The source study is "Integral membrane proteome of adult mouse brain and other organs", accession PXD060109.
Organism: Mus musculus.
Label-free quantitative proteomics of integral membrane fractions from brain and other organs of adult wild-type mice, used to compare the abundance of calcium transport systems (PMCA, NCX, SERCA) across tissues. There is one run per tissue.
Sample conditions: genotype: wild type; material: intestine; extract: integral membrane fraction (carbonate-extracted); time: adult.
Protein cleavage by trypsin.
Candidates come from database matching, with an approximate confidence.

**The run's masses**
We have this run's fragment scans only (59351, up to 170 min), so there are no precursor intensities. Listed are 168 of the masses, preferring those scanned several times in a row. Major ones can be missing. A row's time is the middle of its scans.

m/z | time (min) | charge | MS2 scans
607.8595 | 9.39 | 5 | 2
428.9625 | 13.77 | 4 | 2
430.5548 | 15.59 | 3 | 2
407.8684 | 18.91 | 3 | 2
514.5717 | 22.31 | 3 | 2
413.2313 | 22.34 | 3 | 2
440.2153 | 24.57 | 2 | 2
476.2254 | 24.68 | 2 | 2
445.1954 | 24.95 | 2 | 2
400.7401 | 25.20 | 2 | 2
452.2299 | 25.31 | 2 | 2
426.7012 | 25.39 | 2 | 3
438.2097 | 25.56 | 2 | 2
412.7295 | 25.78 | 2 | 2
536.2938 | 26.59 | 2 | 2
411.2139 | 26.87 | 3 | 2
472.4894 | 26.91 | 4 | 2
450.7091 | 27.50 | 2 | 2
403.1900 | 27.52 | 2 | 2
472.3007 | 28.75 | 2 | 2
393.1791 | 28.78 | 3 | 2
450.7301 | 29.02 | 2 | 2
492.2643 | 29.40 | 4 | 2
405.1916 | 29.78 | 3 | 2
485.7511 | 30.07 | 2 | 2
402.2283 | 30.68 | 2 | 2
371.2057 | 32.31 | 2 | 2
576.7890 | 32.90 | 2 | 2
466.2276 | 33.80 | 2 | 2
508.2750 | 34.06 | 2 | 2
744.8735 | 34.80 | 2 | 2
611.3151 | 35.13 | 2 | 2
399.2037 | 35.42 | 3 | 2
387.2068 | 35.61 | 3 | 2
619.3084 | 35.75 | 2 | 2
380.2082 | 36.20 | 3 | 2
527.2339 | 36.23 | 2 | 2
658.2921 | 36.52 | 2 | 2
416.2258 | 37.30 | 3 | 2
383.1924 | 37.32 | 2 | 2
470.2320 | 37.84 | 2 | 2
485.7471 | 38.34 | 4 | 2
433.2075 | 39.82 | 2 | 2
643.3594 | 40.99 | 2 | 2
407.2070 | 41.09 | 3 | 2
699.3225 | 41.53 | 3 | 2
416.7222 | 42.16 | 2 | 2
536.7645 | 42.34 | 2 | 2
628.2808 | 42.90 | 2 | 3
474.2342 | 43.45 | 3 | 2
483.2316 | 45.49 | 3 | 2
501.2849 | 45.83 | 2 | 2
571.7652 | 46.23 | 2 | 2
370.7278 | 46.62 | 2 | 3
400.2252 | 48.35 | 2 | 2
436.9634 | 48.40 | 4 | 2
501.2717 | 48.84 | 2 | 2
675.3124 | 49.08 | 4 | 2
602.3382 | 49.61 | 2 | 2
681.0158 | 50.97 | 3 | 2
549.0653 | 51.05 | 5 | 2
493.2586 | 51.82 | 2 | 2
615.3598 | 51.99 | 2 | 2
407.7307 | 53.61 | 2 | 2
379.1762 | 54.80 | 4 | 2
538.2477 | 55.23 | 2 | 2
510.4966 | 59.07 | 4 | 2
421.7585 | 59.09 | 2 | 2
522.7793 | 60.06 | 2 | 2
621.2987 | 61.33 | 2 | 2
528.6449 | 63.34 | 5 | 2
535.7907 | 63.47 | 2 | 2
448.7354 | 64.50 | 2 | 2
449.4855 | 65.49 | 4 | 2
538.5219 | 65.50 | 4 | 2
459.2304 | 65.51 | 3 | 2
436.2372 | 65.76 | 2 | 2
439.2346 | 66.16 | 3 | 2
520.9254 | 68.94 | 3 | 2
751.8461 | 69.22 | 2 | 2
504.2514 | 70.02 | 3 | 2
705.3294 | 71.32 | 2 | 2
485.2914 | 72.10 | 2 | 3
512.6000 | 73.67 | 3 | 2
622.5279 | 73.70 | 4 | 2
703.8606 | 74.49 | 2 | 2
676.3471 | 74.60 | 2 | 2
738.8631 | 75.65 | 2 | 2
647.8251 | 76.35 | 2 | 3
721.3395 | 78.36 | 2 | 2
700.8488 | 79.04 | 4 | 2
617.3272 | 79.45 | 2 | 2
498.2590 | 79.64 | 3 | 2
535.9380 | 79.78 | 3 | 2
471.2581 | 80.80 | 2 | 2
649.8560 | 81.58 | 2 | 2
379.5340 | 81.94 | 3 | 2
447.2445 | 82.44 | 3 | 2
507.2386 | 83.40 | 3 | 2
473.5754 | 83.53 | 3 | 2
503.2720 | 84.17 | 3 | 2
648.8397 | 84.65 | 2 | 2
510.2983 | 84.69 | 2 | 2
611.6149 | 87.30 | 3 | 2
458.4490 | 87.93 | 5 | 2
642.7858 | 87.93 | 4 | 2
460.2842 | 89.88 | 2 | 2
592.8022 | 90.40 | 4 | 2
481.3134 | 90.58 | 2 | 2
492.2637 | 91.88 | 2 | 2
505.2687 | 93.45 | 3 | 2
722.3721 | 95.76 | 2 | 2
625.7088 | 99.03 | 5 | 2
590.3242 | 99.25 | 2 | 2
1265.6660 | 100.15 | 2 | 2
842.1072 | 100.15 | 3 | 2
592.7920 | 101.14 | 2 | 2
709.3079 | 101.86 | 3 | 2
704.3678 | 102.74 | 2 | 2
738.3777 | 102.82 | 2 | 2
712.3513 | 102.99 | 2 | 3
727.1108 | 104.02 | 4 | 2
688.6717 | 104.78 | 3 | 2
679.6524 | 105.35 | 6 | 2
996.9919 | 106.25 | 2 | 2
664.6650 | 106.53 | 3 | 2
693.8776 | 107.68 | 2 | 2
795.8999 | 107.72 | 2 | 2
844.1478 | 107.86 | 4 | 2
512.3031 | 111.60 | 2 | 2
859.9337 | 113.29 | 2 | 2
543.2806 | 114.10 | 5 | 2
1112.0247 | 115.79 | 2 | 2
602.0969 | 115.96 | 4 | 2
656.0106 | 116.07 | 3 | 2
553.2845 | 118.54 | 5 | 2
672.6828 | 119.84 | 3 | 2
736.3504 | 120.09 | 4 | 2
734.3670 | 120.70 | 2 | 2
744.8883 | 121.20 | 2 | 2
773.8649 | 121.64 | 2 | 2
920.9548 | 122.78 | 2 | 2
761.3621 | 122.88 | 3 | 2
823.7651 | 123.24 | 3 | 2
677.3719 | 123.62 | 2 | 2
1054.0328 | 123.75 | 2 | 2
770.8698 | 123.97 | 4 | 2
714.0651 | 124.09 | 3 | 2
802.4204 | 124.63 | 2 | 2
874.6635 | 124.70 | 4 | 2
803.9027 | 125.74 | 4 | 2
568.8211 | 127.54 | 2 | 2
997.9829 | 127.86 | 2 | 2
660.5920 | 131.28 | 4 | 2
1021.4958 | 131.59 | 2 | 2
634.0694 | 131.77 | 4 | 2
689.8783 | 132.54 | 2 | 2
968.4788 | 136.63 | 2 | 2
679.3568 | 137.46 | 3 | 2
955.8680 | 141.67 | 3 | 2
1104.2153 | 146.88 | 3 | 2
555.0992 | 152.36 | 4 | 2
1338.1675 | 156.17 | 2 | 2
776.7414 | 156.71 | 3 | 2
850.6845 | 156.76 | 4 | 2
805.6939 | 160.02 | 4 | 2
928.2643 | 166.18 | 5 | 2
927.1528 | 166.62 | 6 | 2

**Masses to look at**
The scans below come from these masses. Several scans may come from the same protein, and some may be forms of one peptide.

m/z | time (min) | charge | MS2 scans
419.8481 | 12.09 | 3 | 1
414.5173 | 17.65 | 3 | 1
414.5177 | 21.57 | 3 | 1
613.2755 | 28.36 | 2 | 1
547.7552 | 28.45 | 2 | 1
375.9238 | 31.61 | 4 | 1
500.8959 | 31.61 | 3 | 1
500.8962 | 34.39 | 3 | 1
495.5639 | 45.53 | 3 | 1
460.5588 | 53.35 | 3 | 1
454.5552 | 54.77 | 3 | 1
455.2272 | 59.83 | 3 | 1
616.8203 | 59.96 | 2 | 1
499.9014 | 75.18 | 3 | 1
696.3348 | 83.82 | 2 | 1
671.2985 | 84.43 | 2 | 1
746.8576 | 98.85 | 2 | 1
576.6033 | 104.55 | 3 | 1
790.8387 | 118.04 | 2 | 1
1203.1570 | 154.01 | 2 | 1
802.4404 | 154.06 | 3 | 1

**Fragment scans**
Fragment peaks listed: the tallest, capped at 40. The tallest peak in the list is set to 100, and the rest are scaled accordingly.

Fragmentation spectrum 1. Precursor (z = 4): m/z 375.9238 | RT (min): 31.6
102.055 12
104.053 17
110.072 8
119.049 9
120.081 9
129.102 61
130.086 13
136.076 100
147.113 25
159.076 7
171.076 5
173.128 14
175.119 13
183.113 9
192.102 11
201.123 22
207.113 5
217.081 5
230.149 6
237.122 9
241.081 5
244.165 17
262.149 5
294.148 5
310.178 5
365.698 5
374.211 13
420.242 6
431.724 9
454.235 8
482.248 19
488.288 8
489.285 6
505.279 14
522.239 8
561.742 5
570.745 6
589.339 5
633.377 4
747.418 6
Sequence: MTKEEEEAMKM(ox)K
ID confidence: 0.80
Close rivals: MTKEEEEAM(ox)KMK, 0.10
Source protein: Sodium/glucose cotransporter 1 (Slc5a1, Q8C3K6)
Fragment annotation (first sequence):
mz,ion
129.102,y1-H2O
147.113,y1
104.053,imm M
130.086,y1-NH3
102.055,imm E
230.149,y2-CH4SO
570.745,y9++
489.285,y4-CH4SO
294.148,y2
561.742,y9-H2O++

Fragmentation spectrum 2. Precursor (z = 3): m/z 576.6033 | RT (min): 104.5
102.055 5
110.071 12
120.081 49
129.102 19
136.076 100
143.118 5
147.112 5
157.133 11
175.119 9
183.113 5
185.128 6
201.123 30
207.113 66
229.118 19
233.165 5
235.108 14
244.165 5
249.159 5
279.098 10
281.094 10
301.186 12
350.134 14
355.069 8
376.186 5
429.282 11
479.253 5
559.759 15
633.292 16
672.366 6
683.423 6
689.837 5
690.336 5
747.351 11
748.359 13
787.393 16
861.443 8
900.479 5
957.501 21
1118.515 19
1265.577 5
Sequence: no peptide assigned

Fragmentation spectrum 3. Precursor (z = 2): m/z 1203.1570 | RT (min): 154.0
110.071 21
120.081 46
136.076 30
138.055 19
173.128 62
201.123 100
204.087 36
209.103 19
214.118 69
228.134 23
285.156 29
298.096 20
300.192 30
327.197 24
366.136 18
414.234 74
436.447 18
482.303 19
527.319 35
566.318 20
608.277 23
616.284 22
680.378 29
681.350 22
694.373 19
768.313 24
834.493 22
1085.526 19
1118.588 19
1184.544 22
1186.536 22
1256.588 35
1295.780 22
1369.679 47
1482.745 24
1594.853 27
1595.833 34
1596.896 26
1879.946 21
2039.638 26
Sequence: TVVNINGIILLAVAVFC(cam)HAYFA
ID confidence: 0.90
Source protein: Sodium/glucose cotransporter 1 (Slc5a1, Q8C3K6)
Fragment annotation:
mz,ion
201.123,b2
414.234,b4
214.118,int(VN)
173.128,a2
120.081,imm F
527.319,b5
136.076,imm Y
300.192,b3
680.378,b7-H2O
285.156,int(ING)
1594.853,y14
768.313,y6
228.134,int(NI)
608.277,y5
681.350,b7-NH3
1184.544,y10
110.071,imm H
298.096,int(C(cam)H)
209.103,int(HA)

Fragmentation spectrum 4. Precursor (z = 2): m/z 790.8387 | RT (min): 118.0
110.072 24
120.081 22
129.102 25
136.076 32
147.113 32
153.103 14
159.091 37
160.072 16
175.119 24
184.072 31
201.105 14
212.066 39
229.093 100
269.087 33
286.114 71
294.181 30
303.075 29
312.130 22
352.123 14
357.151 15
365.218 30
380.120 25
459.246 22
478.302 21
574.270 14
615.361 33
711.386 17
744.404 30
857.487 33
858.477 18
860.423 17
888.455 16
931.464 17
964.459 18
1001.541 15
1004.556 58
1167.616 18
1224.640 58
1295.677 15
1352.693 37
Sequence: (fo)-NC(cam)WQNYLDFHR
ID confidence: 0.70
Source protein: Cytochrome c oxidase subunit 6B1 (Cox6b1, P56391), if the peptide is right
Fragment annotation:
mz,ion
159.091,imm W
136.076,imm Y
303.075,b2
175.119,y1
110.072,imm H
120.081,imm F
459.246,y3
964.459,y7
574.270,y4

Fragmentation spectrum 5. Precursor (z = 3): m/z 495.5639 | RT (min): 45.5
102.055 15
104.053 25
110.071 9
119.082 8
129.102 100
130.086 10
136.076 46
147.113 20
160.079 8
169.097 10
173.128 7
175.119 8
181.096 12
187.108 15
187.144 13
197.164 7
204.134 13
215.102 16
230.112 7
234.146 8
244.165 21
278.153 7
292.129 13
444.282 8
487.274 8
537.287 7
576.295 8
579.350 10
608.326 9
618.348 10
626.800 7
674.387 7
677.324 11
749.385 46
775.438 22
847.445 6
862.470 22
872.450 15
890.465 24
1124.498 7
Sequence: MTKEEEEAMKMK
ID confidence: 0.99
Source protein: Sodium/glucose cotransporter 1 (Slc5a1, Q8C3K6)
Fragment annotation:
mz,ion
129.102,y1-H2O
104.053,imm M
147.113,y1
102.055,imm E
181.096,b3++
677.324,y11++
130.086,y1-NH3
608.326,y5
278.153,y2
537.287,y4
626.800,y10++
1124.498,y9

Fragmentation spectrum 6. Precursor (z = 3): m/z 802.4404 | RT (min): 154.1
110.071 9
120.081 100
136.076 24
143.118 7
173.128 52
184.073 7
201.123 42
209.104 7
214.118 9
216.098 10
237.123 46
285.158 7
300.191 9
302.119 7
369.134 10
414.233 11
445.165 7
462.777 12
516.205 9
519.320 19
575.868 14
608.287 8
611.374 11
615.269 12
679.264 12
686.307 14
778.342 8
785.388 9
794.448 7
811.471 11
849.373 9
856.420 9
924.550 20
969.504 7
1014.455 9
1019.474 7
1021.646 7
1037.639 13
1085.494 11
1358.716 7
Same neutral mass as scan 3, in a different charge state and at about the same time. The peaks in common include that scan's b2, b3, b4 and y5.
Sequence: TVVNINGIILLAVAVFC(cam)HAYFA
ID confidence: 0.90
Source protein: Sodium/glucose cotransporter 1 (Slc5a1, Q8C3K6)
Fragment annotation:
mz,ion
120.081,imm F
173.128,a2
237.123,y2
201.123,b2
136.076,imm Y
924.550,b9
1037.639,b10
811.471,b8
1085.494,y9
414.233,b4
369.134,int(C(cam)HA)
300.191,b3
110.071,imm H
1014.455,y8
516.205,int(FC(cam)HA)
214.118,int(VN)
608.287,y5
794.448,b8-NH3
209.104,int(HA)
445.165,int(FC(cam)H)
285.158,int(ING)

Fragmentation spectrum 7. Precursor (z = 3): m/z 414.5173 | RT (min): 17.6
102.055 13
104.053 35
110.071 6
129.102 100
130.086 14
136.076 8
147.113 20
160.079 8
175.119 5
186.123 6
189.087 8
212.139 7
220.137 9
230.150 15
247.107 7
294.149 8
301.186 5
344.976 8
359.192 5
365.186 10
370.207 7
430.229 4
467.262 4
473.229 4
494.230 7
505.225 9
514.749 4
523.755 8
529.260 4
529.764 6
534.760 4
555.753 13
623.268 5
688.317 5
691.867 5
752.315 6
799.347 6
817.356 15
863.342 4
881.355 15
Against scan 5, this peptide measures about 243.14 Da lighter. The peaks in common include that scan's y1. Moved by the same mass, divided by the ion's charge: scan 5's y4 to 294.149 (y2 here), y5 to 365.186 (y3 here), y9 to 881.355 (y7 here), y10++ to 505.225 (y8++ here), y11++ to 555.753 (y9++ here).
Sequence: MTKEEEEAM(ox)K
ID confidence: 0.99
Source protein: Sodium/glucose cotransporter 1 (Slc5a1, Q8C3K6)
Fragment annotation:
mz,ion
129.102,y1-H2O
104.053,imm M
147.113,y1
881.355,y7
817.356,y7-CH4SO
230.150,y2-CH4SO
130.086,y1-NH3
555.753,y9++
102.055,imm E
365.186,y3
505.225,y8++
523.755,y9-CH4SO++
294.149,y2
494.230,y4
752.315,y6
301.186,y3-CH4SO
623.268,y5
359.192,int(TKE)
688.317,y6-CH4SO
863.342,y7-H2O
430.229,y4-CH4SO
473.229,y8-CH4SO++

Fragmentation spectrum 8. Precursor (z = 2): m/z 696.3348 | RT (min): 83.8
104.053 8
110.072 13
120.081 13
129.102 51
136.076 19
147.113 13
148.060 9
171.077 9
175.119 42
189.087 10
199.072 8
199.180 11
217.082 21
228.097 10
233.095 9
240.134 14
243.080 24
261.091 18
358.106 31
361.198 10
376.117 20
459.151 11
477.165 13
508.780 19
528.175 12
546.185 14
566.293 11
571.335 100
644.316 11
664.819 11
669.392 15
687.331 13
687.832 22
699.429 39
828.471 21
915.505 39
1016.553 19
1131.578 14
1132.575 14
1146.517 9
Sequence: (fo)-MTDTSEKPLWR
ID confidence: 0.80
Close rivals: MT(fo)DTSEKPLWR, 0.10
Source protein: Sodium/glucose cotransporter 1 (Slc5a1, Q8C3K6)
Fragment annotation (first sequence):
mz,ion
571.335,y4
175.119,y1
699.429,y5
915.505,y7
358.106,b3-H2O
243.080,b2-H2O
828.471,y6
217.082,int(TD)
376.117,b3
1016.553,y8
508.780,y8++
261.091,b2
1132.575,y9 13C
546.185,b5-H2O
1131.578,y9
687.331,precursor-H2O++
477.165,b4
566.293,y9++
459.151,b4-H2O
361.198,y2
189.087,int(TS)
233.095,a2
171.077,int(TS-H2O)
104.053,imm M
199.072,int(TD-H2O)

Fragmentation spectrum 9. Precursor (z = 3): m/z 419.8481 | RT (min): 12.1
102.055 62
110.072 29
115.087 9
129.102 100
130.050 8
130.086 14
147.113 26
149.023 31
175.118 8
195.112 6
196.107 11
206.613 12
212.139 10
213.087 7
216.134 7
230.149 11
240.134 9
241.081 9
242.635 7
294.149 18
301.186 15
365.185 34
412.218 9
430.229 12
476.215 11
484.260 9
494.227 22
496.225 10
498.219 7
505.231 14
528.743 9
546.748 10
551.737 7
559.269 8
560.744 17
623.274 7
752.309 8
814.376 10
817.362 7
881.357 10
Against scan 7, the neutral mass is about 15.99 Da heavier. Shared peaks include that scan's y1, y2, y3, y4, y5, y6, y7 and y8++.
Sequence: M(ox)TKEEEEAM(ox)K
ID confidence: 0.99
Source protein: Sodium/glucose cotransporter 1 (Slc5a1, Q8C3K6)
Fragment annotation:
mz,ion
129.102,y1-H2O
102.055,imm E
365.185,y3
147.113,y1
494.227,y4
294.149,y2
301.186,y3-CH4SO
130.086,y1-NH3
505.231,y8++
430.229,y4-CH4SO
476.215,y4-H2O
230.149,y2-CH4SO
546.748,y9-H2O++
496.225,y8-H2O++
881.357,y7
752.309,y6
559.269,y5-CH4SO
817.362,y7-CH4SO
623.274,y5

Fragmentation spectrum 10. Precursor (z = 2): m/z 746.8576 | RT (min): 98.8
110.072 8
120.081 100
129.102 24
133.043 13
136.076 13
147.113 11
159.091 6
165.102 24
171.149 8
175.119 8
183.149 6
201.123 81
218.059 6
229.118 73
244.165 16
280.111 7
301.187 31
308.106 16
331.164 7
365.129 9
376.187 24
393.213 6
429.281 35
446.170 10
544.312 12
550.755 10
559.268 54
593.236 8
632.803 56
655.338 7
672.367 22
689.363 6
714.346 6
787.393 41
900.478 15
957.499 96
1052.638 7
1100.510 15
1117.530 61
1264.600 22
Sequence: DLFC(cam)GLDQDKGPK
ID confidence: 0.99
Source protein: Sodium/glucose cotransporter 1 (Slc5a1, Q8C3K6)
Fragment annotation:
mz,ion
120.081,imm F
957.499,y9
201.123,a2
229.118,b2
1117.530,y10
632.803,y11++
559.268,y10++
787.393,y7
429.281,y4
301.187,y3
129.102,y1-H2O
376.187,b3
672.367,y6
1264.600,y11
308.106,int(FC(cam))
244.165,y2
1100.510,y10-NH3
900.478,y8
133.043,imm C(cam)
544.312,y5
147.113,y1
550.755,y10-NH3++
446.170,int(C(cam)GLD)
365.129,int(FC(cam)G)
593.236,b5
655.338,y6-NH3
280.111,int(FC(cam)-CO)
218.059,int(C(cam)G)

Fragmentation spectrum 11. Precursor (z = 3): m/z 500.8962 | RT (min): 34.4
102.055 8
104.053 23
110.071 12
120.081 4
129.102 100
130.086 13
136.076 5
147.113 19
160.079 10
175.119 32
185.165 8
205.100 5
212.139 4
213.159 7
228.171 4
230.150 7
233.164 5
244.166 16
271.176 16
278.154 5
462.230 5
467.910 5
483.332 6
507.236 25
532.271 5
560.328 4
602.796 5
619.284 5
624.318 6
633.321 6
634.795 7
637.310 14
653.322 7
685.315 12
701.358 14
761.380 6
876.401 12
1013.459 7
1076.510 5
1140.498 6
Against scan 5, this peptide measures about 16.00 Da heavier. Shared peaks include scan 5's y1 and y2. Moved by the same mass, divided by the ion's charge: that scan's y5 to 624.318, y9 to 1140.498, y10++ to 634.795, y11++ to 685.315.
Sequence: MTKEEEEAM(ox)KMK
ID confidence: 0.95
Source protein: Sodium/glucose cotransporter 1 (Slc5a1, Q8C3K6)
Fragment annotation:
mz,ion
129.102,y1-H2O
104.053,imm M
147.113,y1
130.086,y1-NH3
685.315,y11++
102.055,imm E
634.795,y10++
653.322,y11-CH4SO++
1140.498,y9
624.318,y5
602.796,y10-CH4SO++
278.154,y2
205.100,a2
619.284,b5

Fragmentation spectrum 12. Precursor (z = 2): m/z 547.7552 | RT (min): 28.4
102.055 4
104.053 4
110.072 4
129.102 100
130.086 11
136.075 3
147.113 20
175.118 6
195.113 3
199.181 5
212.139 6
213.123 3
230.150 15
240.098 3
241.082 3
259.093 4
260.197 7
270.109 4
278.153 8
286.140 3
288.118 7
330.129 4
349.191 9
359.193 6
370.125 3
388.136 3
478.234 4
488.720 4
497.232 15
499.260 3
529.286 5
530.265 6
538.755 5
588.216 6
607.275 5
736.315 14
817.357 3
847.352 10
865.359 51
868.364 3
Sequence: TKEEEEAMK
ID confidence: 0.99
Source protein: Sodium/glucose cotransporter 1 (Slc5a1, Q8C3K6)
Fragment annotation:
mz,ion
129.102,y1-H2O
865.359,y7
147.113,y1
497.232,y8++
230.150,b2
736.315,y6
130.086,y1-NH3
847.352,y7-H2O
349.191,y3
278.153,y2
212.139,b2-H2O
359.193,b3
607.275,y5
538.755,precursor-H2O++
104.053,imm M
488.720,y8-NH3++
478.234,y4
330.129,int(EEA)
259.093,int(EE)
102.055,imm E
213.123,b2-NH3
370.125,int(EEE-H2O)
817.357,b7
388.136,int(EEE)
241.082,int(EE-H2O)

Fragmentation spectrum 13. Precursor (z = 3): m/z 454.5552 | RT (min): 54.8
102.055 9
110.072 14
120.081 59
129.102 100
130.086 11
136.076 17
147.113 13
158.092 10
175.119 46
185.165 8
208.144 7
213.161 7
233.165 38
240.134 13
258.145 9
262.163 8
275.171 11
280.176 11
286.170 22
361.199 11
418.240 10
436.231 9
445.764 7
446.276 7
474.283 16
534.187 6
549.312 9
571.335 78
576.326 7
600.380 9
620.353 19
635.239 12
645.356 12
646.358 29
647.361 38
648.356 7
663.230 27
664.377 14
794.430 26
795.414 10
Sequence: M(ox)TD(-h2o)TSEKPLWR
ID confidence: 0.25
Close rivals: M(ox)T(-h2o)DTSEKPLWR, 0.15; M(ox)TDT(-h2o)SEKPLWR, 0.15; M(ox)TDTS(-h2o)EKPLWR, 0.10
Source protein: Sodium/glucose cotransporter 1 (Slc5a1, Q8C3K6), if the peptide is right
Fragment annotation (first sequence):
mz,ion
571.335,y4
175.119,y1
663.230,b6
286.170,y4++
474.283,y3
635.239,a6
361.199,y2
158.092,y1-NH3
102.055,imm E
534.187,b5

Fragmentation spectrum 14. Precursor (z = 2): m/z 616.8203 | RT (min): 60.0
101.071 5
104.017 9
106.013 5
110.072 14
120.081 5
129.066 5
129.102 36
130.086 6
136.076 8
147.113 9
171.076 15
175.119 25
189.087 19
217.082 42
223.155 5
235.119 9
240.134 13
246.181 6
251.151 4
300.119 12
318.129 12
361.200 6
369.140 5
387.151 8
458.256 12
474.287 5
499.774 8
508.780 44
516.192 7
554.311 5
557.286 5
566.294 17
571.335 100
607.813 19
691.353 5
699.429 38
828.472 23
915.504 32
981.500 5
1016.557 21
Sequence: TDTSEKPLWR
ID confidence: 0.90
Source protein: Sodium/glucose cotransporter 1 (Slc5a1, Q8C3K6)
Fragment annotation:
mz,ion
571.335,y4
508.780,y8++
217.082,b2
699.429,y5
915.504,y7
175.119,y1
828.472,y6
1016.557,y8
607.813,precursor-H2O++
189.087,a2
566.294,y9++
300.119,b3-H2O
458.256,y7++
318.129,b3
499.774,y8-H2O++
387.151,b4-H2O
516.192,b5-H2O
361.200,y2
557.286,y9-H2O++
554.311,y4-NH3
474.287,y3

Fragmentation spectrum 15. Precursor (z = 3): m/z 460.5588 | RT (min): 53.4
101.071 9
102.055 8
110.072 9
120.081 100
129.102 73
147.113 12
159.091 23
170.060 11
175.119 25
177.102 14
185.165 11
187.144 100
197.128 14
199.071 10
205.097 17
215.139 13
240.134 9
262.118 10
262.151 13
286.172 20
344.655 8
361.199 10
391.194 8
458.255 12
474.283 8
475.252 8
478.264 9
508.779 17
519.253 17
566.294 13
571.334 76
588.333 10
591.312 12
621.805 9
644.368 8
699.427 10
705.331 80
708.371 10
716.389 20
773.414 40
Against scan 14, this peptide measures about 147.03 Da heavier. The peaks in common include scan 14's y1, y2, y3, y4, y5, y7++, y8++ and y9++.
Sequence: M(ox)TDTSEKPLWR
ID confidence: 0.99
Source protein: Sodium/glucose cotransporter 1 (Slc5a1, Q8C3K6)
Fragment annotation:
mz,ion
571.334,y4
175.119,y1
159.091,imm W
286.172,y4++
508.779,y8++
566.294,y9++
458.255,y7++
699.427,y5
361.199,y2
474.283,y3
102.055,imm E

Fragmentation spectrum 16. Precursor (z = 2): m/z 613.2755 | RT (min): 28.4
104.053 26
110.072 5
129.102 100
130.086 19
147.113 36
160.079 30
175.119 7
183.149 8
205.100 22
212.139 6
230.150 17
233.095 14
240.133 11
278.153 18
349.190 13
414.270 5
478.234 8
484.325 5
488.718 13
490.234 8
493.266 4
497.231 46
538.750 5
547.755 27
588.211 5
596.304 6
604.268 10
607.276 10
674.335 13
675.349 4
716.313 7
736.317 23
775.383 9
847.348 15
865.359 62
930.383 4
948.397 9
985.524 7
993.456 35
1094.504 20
Compared with scan 7, this peptide measures about 15.99 Da lighter. The peaks in common include that scan's y1. Moved by the same mass: that scan's y2 to 278.153, y3 to 349.190, y4 to 478.234, y5 to 607.276, y6 to 736.317.
Sequence: MTKEEEEAMK
ID confidence: 0.99
Source protein: Sodium/glucose cotransporter 1 (Slc5a1, Q8C3K6)
Fragment annotation:
mz,ion
129.102,y1-H2O
865.359,y7
497.231,y8++
147.113,y1
993.456,y8
547.755,y9++
104.053,imm M
736.317,y6
205.100,a2
1094.504,y9
130.086,y1-NH3
278.153,y2
230.150,int(TK)
847.348,y7-H2O
233.095,b2
488.718,y8-NH3++
349.190,y3
604.268,precursor-H2O++
607.276,y5
948.397,b8
478.234,y4
490.234,b4
212.139,int(TK-H2O)
538.750,y9-H2O++
930.383,b8-H2O

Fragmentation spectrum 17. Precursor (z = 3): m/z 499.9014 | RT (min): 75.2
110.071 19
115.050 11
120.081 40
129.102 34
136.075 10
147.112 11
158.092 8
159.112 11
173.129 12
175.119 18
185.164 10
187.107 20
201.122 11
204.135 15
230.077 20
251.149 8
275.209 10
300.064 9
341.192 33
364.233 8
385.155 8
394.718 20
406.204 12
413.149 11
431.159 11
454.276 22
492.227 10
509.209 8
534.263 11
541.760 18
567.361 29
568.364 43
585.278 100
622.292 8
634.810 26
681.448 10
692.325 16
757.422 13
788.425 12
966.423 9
Sequence: GGDVSVC(pam)EWYRR
ID confidence: 0.70
Source protein: Cytochrome c oxidase subunit 6B1 (Cox6b1, P56391), if the peptide is right
Fragment annotation:
mz,ion
585.278,y8++
634.810,y9++
230.077,b3
175.119,y1
541.760,y7++
692.325,y10++
115.050,b2
136.075,imm Y
492.227,y6++
966.423,y6-NH3
158.092,y1-NH3

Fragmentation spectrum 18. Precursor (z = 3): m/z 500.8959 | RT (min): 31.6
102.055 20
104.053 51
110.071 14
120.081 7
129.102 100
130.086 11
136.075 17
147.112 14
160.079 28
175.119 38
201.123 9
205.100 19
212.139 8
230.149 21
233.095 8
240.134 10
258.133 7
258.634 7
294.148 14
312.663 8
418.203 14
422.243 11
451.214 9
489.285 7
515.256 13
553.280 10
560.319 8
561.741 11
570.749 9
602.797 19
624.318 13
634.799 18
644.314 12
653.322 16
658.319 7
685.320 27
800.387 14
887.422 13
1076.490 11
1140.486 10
Same precursor as scan 11, but 3 min earlier. A modification may sit on another residue here, which would move the fragments between the two sites. Shared peaks include scan 11's y1, y5, y9, y10++ and y11++.
Sequence: MTKEEEEAMKM(ox)K
ID confidence: 0.99
Source protein: Sodium/glucose cotransporter 1 (Slc5a1, Q8C3K6)
Fragment annotation:
mz,ion
129.102,y1-H2O
104.053,imm M
685.320,y11++
230.149,y2-CH4SO
102.055,imm E
205.100,a2
602.797,y10-CH4SO++
634.799,y10++
653.322,y11-CH4SO++
294.148,y2
147.112,y1
624.318,y5
1076.490,y9-CH4SO
422.243,y3
561.741,y9-H2O++
130.086,y1-NH3
1140.486,y9
553.280,y4
570.749,y9++
312.663,y5++
233.095,b2
560.319,y5-CH4SO
489.285,y4-CH4SO

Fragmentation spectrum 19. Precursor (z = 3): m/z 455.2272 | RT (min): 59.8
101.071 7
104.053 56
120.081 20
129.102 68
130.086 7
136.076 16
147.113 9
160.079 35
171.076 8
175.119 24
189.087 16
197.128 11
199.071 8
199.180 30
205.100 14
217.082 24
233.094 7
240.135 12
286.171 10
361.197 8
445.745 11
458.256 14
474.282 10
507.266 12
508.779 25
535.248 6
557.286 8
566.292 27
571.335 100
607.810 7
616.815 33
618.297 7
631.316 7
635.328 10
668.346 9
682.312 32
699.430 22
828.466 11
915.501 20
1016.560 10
Compared with scan 15, this peptide measures about 15.99 Da lighter. Shared peaks include that scan's y2, y3, y4, y4++, y5, y7++, y8++ and y9++.
Sequence: MTDTSEKPLWR
ID confidence: 0.99
Source protein: Sodium/glucose cotransporter 1 (Slc5a1, Q8C3K6)
Fragment annotation:
mz,ion
571.335,y4
104.053,imm M
616.815,y10++
566.292,y9++
508.779,y8++
175.119,y1
217.082,int(TD)
699.430,y5
915.501,y7
189.087,int(TS)
205.100,a2
458.256,y7++
828.466,y6
286.171,y4++
474.282,y3
1016.560,y8
199.071,int(TD-H2O)
171.076,int(TS-H2O)
361.197,y2
557.286,y9-H2O++
607.810,y10-H2O++
233.094,b2

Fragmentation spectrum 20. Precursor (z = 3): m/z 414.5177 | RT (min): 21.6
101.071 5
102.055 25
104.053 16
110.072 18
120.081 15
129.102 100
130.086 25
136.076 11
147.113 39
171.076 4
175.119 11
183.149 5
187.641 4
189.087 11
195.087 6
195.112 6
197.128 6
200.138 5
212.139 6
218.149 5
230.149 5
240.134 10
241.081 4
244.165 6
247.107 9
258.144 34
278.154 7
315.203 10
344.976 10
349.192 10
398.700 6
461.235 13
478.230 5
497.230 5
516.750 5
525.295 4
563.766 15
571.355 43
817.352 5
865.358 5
Relative to scan 9, this peptide measures about 15.99 Da lighter. Shared peaks include scan 9's y1. Shifted by that mass, divided by the ion's charge: scan 9's y2 to 278.154, y3 to 349.192, y4 to 478.230, y7 to 865.358, y8++ to 497.230.
Sequence: M(ox)TKEEEEAMK
ID confidence: 0.99
Source protein: Sodium/glucose cotransporter 1 (Slc5a1, Q8C3K6)
Fragment annotation:
mz,ion
129.102,y1-H2O
147.113,y1
130.086,y1-NH3
102.055,imm E
104.053,imm M
349.192,y3
278.154,y2
478.230,y4
865.358,y7
497.230,y8++

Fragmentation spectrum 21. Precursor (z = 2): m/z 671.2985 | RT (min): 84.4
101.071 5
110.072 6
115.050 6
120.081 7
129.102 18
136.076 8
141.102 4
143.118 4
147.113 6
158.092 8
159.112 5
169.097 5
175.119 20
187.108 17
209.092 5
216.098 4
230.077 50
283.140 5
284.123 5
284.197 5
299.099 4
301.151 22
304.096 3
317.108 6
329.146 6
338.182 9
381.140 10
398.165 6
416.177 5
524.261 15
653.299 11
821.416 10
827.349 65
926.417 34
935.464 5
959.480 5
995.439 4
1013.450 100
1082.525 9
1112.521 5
Sequence: GGDVSVC(pam)EWYR
ID confidence: 0.90
Source protein: Cytochrome c oxidase subunit 6B1 (Cox6b1, P56391)
Fragment annotation:
mz,ion
1013.450,y7
827.349,y5
230.077,b3
926.417,y6
301.151,a4
175.119,y1
187.108,int(VS)
524.261,y3
653.299,y4
338.182,y2
158.092,y1-NH3
136.076,imm Y
115.050,b2
398.165,b5-H2O
329.146,b4
1112.521,y8
159.112,int(VS-CO)
416.177,b5
169.097,int(VS-H2O)
995.439,y7-H2O
304.096,int(C(pam)E)

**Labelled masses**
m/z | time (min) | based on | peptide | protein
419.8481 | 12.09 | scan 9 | M(ox)TKEEEEAM(ox)K | Slc5a1
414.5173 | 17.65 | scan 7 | MTKEEEEAM(ox)K | Slc5a1
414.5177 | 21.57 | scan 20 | M(ox)TKEEEEAMK | Slc5a1
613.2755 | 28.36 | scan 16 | MTKEEEEAMK | Slc5a1
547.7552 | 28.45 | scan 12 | TKEEEEAMK | Slc5a1
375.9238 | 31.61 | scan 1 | MTKEEEEAMKM(ox)K (site uncertain) | Slc5a1
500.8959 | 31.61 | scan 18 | MTKEEEEAMKM(ox)K | Slc5a1
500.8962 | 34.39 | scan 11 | MTKEEEEAM(ox)KMK | Slc5a1
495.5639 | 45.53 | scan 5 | MTKEEEEAMKMK | Slc5a1
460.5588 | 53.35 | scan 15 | M(ox)TDTSEKPLWR | Slc5a1
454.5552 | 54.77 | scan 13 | M(ox)TD(-h2o)TSEKPLWR (only a guess) | Slc5a1, if the peptide is right
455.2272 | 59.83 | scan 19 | MTDTSEKPLWR | Slc5a1
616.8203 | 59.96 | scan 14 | TDTSEKPLWR | Slc5a1
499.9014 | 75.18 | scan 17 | GGDVSVC(pam)EWYRR (uncertain) | Cox6b1, if the peptide is right
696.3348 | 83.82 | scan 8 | (fo)-MTDTSEKPLWR (site uncertain) | Slc5a1
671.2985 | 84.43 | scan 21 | GGDVSVC(pam)EWYR | Cox6b1
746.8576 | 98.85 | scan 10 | DLFC(cam)GLDQDKGPK | Slc5a1
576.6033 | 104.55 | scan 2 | unknown | -
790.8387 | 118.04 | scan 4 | (fo)-NC(cam)WQNYLDFHR (uncertain) | Cox6b1, if the peptide is right
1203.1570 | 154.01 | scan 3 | TVVNINGIILLAVAVFC(cam)HAYFA | Slc5a1
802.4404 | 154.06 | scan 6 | TVVNINGIILLAVAVFC(cam)HAYFA | Slc5a1

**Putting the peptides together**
- Scans 1, 3, 5, 6, 7, 8, 9, 10, 11, 12, 14, 15, 16, 18, 19 and 20: 7 peptides of Sodium/glucose cotransporter 1 (Slc5a1, Q8C3K6). These scans cover residues 608-665 of its 665 residues. Scan 13 may belong here too.